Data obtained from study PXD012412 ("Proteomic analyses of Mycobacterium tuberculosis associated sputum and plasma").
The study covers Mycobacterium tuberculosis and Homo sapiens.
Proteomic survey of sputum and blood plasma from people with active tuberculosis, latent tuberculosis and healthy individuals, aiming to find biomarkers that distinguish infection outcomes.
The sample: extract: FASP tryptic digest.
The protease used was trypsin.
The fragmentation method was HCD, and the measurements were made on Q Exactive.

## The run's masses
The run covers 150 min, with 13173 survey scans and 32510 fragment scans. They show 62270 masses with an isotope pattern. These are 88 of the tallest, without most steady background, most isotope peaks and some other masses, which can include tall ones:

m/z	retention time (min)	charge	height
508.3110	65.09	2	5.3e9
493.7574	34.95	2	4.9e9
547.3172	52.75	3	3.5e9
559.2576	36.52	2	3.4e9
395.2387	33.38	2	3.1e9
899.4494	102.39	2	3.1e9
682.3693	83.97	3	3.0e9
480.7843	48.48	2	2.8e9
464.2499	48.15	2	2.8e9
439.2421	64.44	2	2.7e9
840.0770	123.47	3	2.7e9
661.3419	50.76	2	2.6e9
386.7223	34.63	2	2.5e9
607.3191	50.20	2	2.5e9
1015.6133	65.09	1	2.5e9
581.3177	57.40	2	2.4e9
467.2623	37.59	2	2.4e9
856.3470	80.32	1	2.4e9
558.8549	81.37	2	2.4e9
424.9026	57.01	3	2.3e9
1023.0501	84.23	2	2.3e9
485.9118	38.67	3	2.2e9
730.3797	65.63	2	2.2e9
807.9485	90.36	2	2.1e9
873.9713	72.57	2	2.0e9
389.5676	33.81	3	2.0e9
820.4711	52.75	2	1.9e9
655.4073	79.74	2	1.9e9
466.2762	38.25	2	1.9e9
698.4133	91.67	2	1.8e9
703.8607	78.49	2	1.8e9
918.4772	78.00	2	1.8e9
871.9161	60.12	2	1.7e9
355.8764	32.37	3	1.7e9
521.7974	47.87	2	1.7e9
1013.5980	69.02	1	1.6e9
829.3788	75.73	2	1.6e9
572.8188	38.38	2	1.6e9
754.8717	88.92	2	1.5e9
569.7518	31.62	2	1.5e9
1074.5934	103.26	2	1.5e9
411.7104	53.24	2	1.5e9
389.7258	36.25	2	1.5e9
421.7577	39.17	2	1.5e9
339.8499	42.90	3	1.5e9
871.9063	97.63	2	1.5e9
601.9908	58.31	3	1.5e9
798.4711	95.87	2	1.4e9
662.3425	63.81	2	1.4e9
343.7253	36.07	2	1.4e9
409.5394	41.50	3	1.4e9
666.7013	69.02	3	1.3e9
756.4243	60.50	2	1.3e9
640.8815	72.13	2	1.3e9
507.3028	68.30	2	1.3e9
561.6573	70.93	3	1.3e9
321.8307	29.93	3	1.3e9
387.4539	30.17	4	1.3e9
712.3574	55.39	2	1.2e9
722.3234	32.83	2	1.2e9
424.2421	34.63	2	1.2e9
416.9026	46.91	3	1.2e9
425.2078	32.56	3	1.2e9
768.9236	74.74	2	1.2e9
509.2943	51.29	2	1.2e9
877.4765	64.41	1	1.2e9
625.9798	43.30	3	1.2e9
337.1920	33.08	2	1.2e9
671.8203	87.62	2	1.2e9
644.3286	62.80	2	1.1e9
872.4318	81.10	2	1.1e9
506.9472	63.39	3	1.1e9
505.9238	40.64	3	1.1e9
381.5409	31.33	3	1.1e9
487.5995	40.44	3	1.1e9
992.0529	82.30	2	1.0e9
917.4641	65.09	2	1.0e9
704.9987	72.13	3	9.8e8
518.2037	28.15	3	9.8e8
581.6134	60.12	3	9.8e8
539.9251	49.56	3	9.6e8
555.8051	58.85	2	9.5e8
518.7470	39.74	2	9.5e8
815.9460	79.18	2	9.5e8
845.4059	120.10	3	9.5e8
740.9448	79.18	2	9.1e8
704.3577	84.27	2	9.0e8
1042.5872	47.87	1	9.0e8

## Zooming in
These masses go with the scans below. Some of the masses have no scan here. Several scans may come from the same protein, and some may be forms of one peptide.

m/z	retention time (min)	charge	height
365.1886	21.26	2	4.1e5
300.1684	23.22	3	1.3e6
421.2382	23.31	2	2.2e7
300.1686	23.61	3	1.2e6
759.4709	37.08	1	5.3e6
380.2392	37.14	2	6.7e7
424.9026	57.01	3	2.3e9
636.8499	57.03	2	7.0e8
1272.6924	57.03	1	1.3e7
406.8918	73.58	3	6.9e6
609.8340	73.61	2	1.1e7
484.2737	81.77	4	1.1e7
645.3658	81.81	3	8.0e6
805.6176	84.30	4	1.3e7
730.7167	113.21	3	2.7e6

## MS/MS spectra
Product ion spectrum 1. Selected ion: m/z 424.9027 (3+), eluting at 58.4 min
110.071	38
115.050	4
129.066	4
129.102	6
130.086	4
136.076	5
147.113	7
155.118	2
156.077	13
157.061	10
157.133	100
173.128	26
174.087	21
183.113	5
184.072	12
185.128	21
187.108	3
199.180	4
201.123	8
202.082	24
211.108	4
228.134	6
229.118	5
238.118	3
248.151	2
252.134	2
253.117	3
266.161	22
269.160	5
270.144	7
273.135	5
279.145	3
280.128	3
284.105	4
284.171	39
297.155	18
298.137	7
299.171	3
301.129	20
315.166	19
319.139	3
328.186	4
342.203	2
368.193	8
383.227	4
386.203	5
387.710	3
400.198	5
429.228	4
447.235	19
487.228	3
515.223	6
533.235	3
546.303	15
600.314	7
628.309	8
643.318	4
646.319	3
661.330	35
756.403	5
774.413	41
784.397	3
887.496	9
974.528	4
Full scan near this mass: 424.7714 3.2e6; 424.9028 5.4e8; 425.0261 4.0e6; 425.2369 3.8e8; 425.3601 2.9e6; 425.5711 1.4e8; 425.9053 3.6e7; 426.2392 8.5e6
Annotation:
147.113  y1 +K
284.171  y2 +H
447.235  y3 +Y
546.303  y4 +V
661.330  y5 +D
774.413  y6 +I
387.710  y6^2
887.496  y7 +I
974.528  y8 +S
185.128  b2 +AL
299.171  b3 +N
386.203  b4 +S
129.102  y1-H2O
130.086  y1-NH3
266.161  y2-H2O
643.318  y5-H2O
756.403  y6-H2O
368.193  b4-H2O
157.133  a2
173.128  SI-CO internal
174.087  NS-CO internal
183.113  SI-H2O internal
184.072  NS-H2O internal
201.123  SI internal
202.082  NS internal
228.134  LN internal
229.118  ID internal
273.135  YH-CO internal
297.155  LNS-H2O internal
301.129  YH internal
315.166  LNS internal
328.186  IDV internal
342.203  IID internal
400.198  VYH internal
515.223  DVYH internal
110.071  H immonium
136.076  Y immonium
Top hit: ALNSIIDVYHK
Conf.: 0.99
From: Protein S100-A8 (S100A8, P05109)

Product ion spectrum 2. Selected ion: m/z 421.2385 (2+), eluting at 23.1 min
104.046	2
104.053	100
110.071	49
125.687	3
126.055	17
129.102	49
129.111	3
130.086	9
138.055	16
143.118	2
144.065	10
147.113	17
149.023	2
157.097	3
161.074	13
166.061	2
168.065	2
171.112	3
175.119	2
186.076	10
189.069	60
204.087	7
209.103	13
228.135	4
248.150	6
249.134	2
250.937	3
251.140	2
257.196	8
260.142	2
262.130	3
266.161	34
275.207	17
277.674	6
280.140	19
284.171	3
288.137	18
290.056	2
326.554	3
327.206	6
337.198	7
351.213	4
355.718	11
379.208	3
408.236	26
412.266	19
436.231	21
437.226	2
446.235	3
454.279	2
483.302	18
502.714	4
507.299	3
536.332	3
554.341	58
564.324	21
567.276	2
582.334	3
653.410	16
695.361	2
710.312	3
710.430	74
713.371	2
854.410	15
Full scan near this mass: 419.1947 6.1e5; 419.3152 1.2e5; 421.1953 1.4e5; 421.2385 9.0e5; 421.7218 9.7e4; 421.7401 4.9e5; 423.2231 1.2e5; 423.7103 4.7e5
Annotation:
147.113  y1 +K
275.207  y2 +K
412.266  y3 +H
483.302  y4 +A
554.341  y5 +A
277.674  y5^2
653.410  y6 +V
327.206  y6^2
710.430  y7 +G
355.718  y7^2
189.069  b2 +MG
288.137  b3 +V
695.361  b7
129.102  y1-H2O
130.086  y1-NH3
257.196  y2-H2O
161.074  a2
260.142  a3
143.118  VA-CO internal
157.097  GV internal
171.112  VA internal
209.103  AH internal
228.135  GVA internal
266.161  HK internal
280.140  AAH internal
337.198  AHK internal
379.208  VAAH internal
408.236  AAHK internal
104.053  M immonium
110.071  H immonium
Top hit: MGVAAHKK
Conf.: 0.99
From: Protein S100-A8 (S100A8, P05109)

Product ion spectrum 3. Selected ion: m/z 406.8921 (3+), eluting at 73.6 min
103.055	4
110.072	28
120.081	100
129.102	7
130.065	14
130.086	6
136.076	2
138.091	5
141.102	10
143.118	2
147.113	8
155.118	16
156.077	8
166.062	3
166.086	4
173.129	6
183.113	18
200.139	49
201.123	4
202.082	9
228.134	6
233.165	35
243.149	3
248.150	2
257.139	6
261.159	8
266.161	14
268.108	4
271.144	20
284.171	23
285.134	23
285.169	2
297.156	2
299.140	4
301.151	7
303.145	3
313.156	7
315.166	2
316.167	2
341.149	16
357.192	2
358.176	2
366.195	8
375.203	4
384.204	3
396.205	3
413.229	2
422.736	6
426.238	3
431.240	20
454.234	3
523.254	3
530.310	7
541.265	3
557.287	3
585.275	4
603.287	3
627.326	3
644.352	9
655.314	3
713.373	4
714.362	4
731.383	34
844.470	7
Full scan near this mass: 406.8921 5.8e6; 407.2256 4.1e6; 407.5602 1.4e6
Annotation:
147.113  y1 +K
284.171  y2 +H
431.240  y3 +F
530.310  y4 +V
644.352  y5 +N
731.383  y6 +S
366.195  y6^2
844.470  y7 +L
422.736  y7^2
228.134  b2 +NL
375.203  b3 +F
129.102  y1-H2O
130.086  y1-NH3
266.161  y2-H2O
413.229  y3-H2O
627.326  y5-NH3
713.373  y6-H2O
714.362  y6-NH3
357.192  b3-H2O
358.176  b3-NH3
200.139  a2
173.129  LS-CO internal
183.113  LS-H2O internal
201.123  LS internal
202.082  SN internal
233.165  LF-CO internal
257.139  FH-CO internal
261.159  LF internal
285.134  FH internal
297.156  LSN-H2O internal
301.151  SNV internal
315.166  LSN internal
384.204  VFH internal
110.072  H immonium
120.081  F immonium
Top hit: NLFLSNVFHK
Conf.: 0.99
From: Serpin B10 (SERPINB10, P48595)

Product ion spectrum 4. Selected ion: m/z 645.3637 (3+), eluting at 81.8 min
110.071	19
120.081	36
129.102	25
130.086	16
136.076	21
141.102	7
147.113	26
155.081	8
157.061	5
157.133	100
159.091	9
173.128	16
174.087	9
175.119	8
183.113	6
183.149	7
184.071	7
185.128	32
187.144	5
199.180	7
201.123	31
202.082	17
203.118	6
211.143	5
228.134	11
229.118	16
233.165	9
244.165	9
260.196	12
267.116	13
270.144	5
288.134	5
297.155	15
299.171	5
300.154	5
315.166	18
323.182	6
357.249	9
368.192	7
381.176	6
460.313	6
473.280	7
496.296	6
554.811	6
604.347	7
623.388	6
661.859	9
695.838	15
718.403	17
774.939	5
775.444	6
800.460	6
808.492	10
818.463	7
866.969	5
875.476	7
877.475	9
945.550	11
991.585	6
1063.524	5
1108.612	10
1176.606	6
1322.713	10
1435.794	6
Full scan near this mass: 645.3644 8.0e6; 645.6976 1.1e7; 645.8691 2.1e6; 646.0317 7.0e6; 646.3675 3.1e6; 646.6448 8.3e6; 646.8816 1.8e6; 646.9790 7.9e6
Relative to scan 1, this peptide measures about 661.38 Da heavier. The peaks in common include scan 1's b2, b3 and y1. Moved by the same mass, divided by the ion's charge: scan 1's y2 to 945.550 (y7 here), y3 to 1108.612 (y8 here), y5 to 1322.713 (y10 here), y6 to 1435.794 (y11 here), y6^2 to 718.403 (y11^2 here).
Annotation:
147.113  y1 +K
260.196  y2 +I
187.144  y3^2 +L
460.313  y4 +S
808.492  y6 +K(+57.02)Y
945.550  y7 +H
473.280  y7^2
1108.612  y8 +Y
554.811  y8^2
604.347  y9^2 +V
1322.713  y10 +D
661.859  y10^2
1435.794  y11 +I
718.403  y11^2
774.939  y12^2 +I
818.463  y13^2 +S
875.476  y14^2 +N
185.128  b2 +AL
299.171  b3 +N
129.102  y1-H2O
130.086  y1-NH3
866.969  y14-NH3^2
368.192  b4-H2O
157.133  a2
173.128  SI-CO internal
174.087  NS-CO internal
183.113  SI-H2O internal
184.071  NS-H2O internal
201.123  SI internal
202.082  NS internal
228.134  LN internal
229.118  ID internal
297.155  LNS-H2O internal
315.166  LNS internal
323.182  HK(+57.02) internal
110.071  H immonium
136.076  Y immonium
775.444  y12^2+i
Top hit: ALNSIIDVYHK(+57.02)YSLIK
Conf.: 0.70
Alternative assignments: ALNSIIDVYH(+57.02)KYSLIK (confidence 0.05)
From: Protein S100-A8 (S100A8, P05109), if the peptide is right

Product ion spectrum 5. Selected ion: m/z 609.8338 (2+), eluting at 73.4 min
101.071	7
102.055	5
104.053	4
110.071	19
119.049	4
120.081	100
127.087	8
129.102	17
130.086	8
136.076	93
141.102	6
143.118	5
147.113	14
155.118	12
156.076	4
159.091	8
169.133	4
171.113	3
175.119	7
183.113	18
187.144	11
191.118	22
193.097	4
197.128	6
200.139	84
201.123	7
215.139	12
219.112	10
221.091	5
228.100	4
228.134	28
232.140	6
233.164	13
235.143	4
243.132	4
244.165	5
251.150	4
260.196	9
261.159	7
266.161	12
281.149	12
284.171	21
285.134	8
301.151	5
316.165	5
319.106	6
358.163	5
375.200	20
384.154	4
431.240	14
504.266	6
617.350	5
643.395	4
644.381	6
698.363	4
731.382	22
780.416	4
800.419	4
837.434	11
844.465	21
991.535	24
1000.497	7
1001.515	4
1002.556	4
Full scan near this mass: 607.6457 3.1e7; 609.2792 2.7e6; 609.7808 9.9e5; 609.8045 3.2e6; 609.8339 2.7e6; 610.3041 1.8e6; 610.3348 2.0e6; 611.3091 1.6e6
Same neutral mass as scan 3, at another charge and at about the same time. Shared peaks include that scan's b2, b3, y1, y2, y3, y6 and y7.
Annotation:
147.113  y1 +K
284.171  y2 +H
431.240  y3 +F
731.382  y6 +SNV
844.465  y7 +L
991.535  y8 +F
228.134  b2 +NL
375.200  b3 +F
129.102  y1-H2O
130.086  y1-NH3
266.161  y2-H2O
200.139  a2
183.113  LS-H2O internal
201.123  LS internal
233.164  LF-CO internal
261.159  LF internal
285.134  FH internal
301.151  SNV internal
110.071  H immonium
120.081  F immonium
Top hit: NLFLSNVFHK
Conf.: 0.99
From: Serpin B10 (SERPINB10, P48595)
Probably mixed in: FAYGYIEDLK/2 at m/z 609.80, with b2 219.112, y2 260.196, y4 504.266, y5 617.350, y6 780.416, y7 837.434, y8 1000.497

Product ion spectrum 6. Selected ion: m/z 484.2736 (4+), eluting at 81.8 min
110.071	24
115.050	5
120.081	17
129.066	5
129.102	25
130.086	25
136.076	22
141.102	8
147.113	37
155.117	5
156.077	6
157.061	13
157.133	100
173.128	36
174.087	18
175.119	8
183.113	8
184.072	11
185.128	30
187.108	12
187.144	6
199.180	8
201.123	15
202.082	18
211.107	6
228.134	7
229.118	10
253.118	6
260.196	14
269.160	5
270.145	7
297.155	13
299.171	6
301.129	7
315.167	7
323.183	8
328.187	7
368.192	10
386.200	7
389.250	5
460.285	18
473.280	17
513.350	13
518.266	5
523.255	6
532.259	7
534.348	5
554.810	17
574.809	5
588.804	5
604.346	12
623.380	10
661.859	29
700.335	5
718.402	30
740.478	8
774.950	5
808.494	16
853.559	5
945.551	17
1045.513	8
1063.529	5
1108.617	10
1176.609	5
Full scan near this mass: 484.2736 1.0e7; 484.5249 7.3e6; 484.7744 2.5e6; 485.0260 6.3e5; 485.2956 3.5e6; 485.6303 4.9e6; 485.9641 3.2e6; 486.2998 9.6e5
Against scan 1, this peptide measures about 661.38 Da heavier. The peaks in common include that scan's b2, b3, b4 and y1. Shifted by that mass, divided by the ion's charge: scan 1's y2 to 945.551 (y7 here), y3 to 1108.617 (y8 here), y6^2 to 718.402 (y11^2 here).
Annotation:
147.113  y1 +K
260.196  y2 +I
187.144  y3^2 +L
623.380  y5 +YS
808.494  y6 +K(+57.02)
945.551  y7 +H
473.280  y7^2
1108.617  y8 +Y
554.810  y8^2
604.346  y9^2 +V
661.859  y10^2 +D
718.402  y11^2 +I
774.950  y12^2 +I
185.128  b2 +AL
299.171  b3 +N
386.200  b4 +S
129.102  y1-H2O
130.086  y1-NH3
368.192  b4-H2O
157.133  a2
173.128  SI-CO internal
174.087  NS-CO internal
183.113  SI-H2O internal
184.072  NS-H2O internal
201.123  SI internal
202.082  NS internal
228.134  LN internal
229.118  ID internal
297.155  LNS-H2O internal
301.129  YH internal
315.167  LNS internal
323.183  HK(+57.02) internal
328.187  IDV internal
110.071  H immonium
136.076  Y immonium
Top hit: ALNSIIDVYHK(+57.02)YSLIK
Conf.: 0.85
Alternative assignments: ALNSIIDVYH(+57.02)KYSLIK (confidence 0.05)
From: Protein S100-A8 (S100A8, P05109)

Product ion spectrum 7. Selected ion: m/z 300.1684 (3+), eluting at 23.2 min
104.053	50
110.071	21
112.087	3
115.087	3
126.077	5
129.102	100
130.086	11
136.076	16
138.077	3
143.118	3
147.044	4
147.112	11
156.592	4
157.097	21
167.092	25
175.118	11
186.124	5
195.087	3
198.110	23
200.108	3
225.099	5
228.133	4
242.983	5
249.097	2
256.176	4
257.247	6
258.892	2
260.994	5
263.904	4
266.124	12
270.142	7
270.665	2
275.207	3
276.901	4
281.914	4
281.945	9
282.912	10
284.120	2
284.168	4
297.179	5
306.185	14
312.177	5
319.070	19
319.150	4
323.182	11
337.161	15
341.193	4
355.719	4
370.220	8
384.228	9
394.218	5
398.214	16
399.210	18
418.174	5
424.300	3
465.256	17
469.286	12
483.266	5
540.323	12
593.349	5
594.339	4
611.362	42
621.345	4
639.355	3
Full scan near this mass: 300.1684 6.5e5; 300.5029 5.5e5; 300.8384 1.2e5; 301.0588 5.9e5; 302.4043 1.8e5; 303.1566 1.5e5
Against scan 2, the neutral mass is about 57.02 Da heavier. The peaks in common include scan 2's y1 and y2. Shifted by that mass, divided by the ion's charge: scan 2's y3 to 469.286, y4 to 540.323, y5 to 611.362, y5^2 to 306.185, y6^2 to 355.719.
Annotation:
147.112  y1 +K
275.207  y2 +K
469.286  y3 +H(+57.02)
540.323  y4 +A
270.665  y4^2
611.362  y5 +A
306.185  y5^2
355.719  y6^2 +V
384.228  y7^2 +G
129.102  y1-H2O
130.086  y1-NH3
594.339  y5-NH3
228.133  GVA internal
337.161  AAH(+57.02) internal
394.218  AH(+57.02)K internal
465.256  AAH(+57.02)K internal
104.053  M immonium
110.071  H immonium
Top hit: MGVAAH(+57.02)KK
Conf.: 0.75
From: Protein S100-A8 (S100A8, P05109), if the peptide is right

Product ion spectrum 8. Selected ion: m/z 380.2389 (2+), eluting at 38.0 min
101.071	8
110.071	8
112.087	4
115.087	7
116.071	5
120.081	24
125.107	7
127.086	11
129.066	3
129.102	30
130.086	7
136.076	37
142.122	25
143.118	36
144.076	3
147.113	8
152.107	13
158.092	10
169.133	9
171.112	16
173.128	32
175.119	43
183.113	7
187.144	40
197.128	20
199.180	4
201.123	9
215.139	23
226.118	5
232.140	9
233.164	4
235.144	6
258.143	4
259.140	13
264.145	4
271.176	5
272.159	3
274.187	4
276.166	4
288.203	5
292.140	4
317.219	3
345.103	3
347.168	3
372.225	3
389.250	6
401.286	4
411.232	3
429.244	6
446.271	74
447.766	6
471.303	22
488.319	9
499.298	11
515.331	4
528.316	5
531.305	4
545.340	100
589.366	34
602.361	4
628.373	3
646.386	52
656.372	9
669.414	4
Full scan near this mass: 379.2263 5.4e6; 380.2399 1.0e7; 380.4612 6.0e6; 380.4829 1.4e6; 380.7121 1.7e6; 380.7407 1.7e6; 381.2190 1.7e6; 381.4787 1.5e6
Annotation:
175.119  y1 +R
276.166  y2 +T
389.250  y3 +L
446.271  y4 +G
545.340  y5 +V
646.386  y6 +T
215.139  b2 +LT
158.092  y1-NH3
259.140  y2-NH3
372.225  y3-NH3
429.244  y4-NH3
528.316  y5-NH3
628.373  y6-H2O
197.128  b2-H2O
187.144  a2
143.118  GL-CO internal
171.112  GL internal
173.128  TV-CO internal
183.113  TV-H2O internal
201.123  TV internal
258.143  TVG internal
272.159  GLT internal
112.087  R-NH3 immonium
Top hit: LTVGLTR
Conf.: 0.90

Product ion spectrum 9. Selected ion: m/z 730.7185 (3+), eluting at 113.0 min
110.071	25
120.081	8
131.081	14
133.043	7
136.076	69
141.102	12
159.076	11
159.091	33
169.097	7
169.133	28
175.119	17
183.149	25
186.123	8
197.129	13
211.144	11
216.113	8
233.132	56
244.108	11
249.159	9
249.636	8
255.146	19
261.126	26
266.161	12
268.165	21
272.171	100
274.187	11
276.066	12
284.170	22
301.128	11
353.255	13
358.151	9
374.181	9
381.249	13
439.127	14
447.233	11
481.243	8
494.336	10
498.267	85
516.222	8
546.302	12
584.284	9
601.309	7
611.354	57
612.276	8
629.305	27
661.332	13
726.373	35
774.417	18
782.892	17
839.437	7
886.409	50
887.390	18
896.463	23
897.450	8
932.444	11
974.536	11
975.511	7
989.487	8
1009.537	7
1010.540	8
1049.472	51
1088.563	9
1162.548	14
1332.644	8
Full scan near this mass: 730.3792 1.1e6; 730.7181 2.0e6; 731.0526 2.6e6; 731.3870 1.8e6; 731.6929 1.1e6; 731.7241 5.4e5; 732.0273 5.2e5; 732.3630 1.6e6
Annotation:
284.170  y2 +HK
447.233  y3 +Y
546.302  y4 +V
661.332  y5 +D
774.417  y6 +I
974.536  y8 +SI
1088.563  y9 +N
261.126  b2 +M(+15.99)L
989.487  b8
266.161  y2-H2O
197.129  b2-CH4SO
233.132  a2
110.071  H immonium
136.076  Y immonium
Top hit: M(+15.99)LTELEK(+57.02)ALNSIIDVYHK
Conf.: 0.30
Alternative assignments: M(+15.99)LTE(+57.02)LEKALNSIIDVYHK (confidence 0.20); M(+15.99)LTELE(+57.02)KALNSIIDVYHK (confidence 0.20)
From: Protein S100-A8 (S100A8, P05109), if the peptide is right

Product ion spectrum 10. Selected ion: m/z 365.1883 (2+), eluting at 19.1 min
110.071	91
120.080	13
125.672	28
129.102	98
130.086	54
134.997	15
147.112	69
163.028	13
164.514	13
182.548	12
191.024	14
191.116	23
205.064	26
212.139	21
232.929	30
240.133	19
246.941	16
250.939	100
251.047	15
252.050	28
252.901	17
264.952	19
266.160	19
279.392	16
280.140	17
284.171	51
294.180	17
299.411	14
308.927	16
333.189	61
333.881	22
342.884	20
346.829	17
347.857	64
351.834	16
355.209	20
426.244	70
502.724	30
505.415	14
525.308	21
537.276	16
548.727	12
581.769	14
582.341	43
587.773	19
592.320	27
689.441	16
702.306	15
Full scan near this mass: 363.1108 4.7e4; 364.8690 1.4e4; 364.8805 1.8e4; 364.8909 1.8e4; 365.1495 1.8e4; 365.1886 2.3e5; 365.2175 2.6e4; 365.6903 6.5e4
Annotation:
147.112  y1 +K
284.171  y2 +H
355.209  y3 +A
426.244  y4 +A
525.308  y5 +V
582.341  y6 +G
205.064  b2 +M(+15.99)G
129.102  y1-H2O
130.086  y1-NH3
266.160  y2-H2O
240.133  b3-CH4SO
333.189  p-CH4SO^2
280.140  AAH internal
110.071  H immonium
Top hit: M(+15.99)GVAAHK
Conf.: 0.99
From: Protein S100-A8 (S100A8, P05109)

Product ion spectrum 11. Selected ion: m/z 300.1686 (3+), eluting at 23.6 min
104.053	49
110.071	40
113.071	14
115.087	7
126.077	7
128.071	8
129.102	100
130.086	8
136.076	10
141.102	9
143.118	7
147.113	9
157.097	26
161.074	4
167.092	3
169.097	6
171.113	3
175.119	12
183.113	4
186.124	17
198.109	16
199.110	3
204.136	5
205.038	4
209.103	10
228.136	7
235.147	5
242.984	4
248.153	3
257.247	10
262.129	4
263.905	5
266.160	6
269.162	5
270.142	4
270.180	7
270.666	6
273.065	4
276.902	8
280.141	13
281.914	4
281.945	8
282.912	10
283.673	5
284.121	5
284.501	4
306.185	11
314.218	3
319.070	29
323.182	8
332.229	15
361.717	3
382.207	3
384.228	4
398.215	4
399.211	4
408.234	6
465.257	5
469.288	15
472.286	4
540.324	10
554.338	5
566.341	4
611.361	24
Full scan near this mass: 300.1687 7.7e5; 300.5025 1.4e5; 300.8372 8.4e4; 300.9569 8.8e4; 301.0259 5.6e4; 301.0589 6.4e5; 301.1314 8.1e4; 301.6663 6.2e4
Relative to scan 2, this peptide measures about 57.02 Da heavier. Recurring here: that scan's y1. Shifted by that mass, divided by the ion's charge: scan 2's y2 to 332.229, y3 to 469.288, y4 to 540.324, y5 to 611.361, y5^2 to 306.185.
Annotation:
147.113  y1 +K
332.229  y2 +K(+57.02)
469.288  y3 +H
235.147  y3^2
540.324  y4 +A
270.666  y4^2
611.361  y5 +A
306.185  y5^2
384.228  y7^2 +GV
129.102  y1-H2O
130.086  y1-NH3
314.218  y2-H2O
161.074  a2
228.136  GVA internal
280.141  AAH internal
465.257  AAHK(+57.02) internal
104.053  M immonium
110.071  H immonium
Top hit: MGVAAHK(+57.02)K
Conf.: 0.75
From: Protein S100-A8 (S100A8, P05109), if the peptide is right

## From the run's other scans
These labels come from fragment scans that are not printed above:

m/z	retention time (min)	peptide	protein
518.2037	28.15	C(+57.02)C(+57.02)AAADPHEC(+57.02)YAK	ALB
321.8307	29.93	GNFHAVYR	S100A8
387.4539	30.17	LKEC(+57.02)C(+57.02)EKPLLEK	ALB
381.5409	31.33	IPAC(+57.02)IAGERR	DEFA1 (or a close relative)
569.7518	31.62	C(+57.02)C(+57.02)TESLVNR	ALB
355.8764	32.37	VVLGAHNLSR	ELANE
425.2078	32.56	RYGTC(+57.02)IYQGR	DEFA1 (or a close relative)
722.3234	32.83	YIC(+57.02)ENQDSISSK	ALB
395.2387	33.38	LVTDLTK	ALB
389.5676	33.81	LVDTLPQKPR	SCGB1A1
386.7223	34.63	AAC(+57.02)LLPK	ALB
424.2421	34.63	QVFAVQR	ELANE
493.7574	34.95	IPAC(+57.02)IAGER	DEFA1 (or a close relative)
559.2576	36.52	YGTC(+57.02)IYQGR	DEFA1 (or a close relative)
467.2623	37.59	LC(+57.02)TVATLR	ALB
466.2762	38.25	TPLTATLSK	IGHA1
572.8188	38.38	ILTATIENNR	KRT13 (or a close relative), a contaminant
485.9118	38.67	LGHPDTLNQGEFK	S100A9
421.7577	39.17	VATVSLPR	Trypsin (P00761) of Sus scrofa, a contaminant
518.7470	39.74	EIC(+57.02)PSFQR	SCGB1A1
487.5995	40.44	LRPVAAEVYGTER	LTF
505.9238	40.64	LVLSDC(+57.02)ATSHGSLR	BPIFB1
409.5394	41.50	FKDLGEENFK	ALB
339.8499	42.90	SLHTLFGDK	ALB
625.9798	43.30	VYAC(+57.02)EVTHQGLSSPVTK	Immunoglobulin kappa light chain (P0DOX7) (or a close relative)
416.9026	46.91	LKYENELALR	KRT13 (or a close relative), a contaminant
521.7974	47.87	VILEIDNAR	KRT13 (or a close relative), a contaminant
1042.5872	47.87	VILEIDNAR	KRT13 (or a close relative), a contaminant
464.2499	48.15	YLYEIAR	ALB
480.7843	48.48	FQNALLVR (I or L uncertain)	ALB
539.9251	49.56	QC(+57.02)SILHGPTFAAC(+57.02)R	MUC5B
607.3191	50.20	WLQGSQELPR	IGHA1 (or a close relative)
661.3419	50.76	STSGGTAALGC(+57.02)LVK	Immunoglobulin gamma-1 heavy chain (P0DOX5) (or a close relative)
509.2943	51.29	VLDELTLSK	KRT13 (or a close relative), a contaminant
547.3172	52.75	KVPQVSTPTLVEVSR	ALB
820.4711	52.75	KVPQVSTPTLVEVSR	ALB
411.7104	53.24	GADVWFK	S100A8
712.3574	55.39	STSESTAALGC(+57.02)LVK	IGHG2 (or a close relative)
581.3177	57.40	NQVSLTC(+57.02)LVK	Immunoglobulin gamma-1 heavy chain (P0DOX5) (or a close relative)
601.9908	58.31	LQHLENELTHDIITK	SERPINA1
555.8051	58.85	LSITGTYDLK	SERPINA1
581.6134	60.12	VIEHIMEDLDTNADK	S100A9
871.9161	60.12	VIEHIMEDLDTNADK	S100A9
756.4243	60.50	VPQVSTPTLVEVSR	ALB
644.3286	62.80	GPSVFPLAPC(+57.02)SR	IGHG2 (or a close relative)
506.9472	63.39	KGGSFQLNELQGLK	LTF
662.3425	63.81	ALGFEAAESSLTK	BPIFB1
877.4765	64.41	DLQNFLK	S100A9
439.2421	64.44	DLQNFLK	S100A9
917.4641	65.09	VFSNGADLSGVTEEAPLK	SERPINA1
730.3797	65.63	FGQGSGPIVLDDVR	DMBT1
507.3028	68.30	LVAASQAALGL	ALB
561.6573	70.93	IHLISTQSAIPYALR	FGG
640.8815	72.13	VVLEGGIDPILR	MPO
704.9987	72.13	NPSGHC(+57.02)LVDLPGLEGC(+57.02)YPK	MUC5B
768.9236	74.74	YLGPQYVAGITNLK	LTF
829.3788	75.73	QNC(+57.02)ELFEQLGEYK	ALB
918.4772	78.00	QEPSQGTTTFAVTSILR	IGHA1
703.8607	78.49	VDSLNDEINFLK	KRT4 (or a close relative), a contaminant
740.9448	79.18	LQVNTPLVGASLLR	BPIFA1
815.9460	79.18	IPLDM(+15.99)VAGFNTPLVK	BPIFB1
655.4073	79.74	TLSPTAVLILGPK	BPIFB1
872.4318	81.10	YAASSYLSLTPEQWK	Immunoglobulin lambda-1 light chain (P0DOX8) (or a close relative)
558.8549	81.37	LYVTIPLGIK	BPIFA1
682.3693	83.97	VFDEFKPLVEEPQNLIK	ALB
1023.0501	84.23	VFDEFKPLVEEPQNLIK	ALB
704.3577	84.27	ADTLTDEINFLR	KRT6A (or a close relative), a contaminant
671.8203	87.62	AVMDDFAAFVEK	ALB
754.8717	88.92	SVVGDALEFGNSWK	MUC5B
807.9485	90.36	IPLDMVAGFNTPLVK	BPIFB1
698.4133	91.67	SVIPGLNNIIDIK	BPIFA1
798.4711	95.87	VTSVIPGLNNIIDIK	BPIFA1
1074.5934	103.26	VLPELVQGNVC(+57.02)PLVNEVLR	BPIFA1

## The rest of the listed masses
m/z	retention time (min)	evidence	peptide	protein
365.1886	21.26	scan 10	M(+15.99)GVAAHK	S100A8
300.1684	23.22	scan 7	MGVAAH(+57.02)KK (uncertain)	S100A8, if the peptide is right
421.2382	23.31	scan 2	MGVAAHKK	S100A8
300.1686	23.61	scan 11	MGVAAHK(+57.02)K (uncertain)	S100A8, if the peptide is right
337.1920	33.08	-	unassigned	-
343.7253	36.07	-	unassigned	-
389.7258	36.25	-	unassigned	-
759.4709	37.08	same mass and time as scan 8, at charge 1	LTVGLTR	-
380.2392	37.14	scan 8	LTVGLTR	-
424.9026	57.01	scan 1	ALNSIIDVYHK	S100A8
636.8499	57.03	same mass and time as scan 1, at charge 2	ALNSIIDVYHK	S100A8
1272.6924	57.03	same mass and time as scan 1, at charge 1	ALNSIIDVYHK	S100A8
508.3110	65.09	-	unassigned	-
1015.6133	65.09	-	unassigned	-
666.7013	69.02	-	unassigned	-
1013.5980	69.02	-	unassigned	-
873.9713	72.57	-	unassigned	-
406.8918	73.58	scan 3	NLFLSNVFHK	SERPINB10
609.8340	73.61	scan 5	NLFLSNVFHK	SERPINB10
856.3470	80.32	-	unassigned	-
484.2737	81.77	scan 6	ALNSIIDVYHK(+57.02)YSLIK (site uncertain)	S100A8
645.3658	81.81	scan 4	ALNSIIDVYHK(+57.02)YSLIK (uncertain)	S100A8, if the peptide is right
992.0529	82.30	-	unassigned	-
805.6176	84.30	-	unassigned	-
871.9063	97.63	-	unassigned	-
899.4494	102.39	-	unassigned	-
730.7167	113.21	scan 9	M(+15.99)LTELEK(+57.02)ALNSIIDVYHK (only a guess)	S100A8, if the peptide is right
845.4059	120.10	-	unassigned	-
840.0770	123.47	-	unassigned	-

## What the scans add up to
- Scans 1, 2, 6 and 10: 4 peptides of Protein S100-A8 (S100A8, P05109). These scans cover residues 8-23 and 78-85 of its 93 residues. Scans 4, 7, 9 and 11 may belong here too.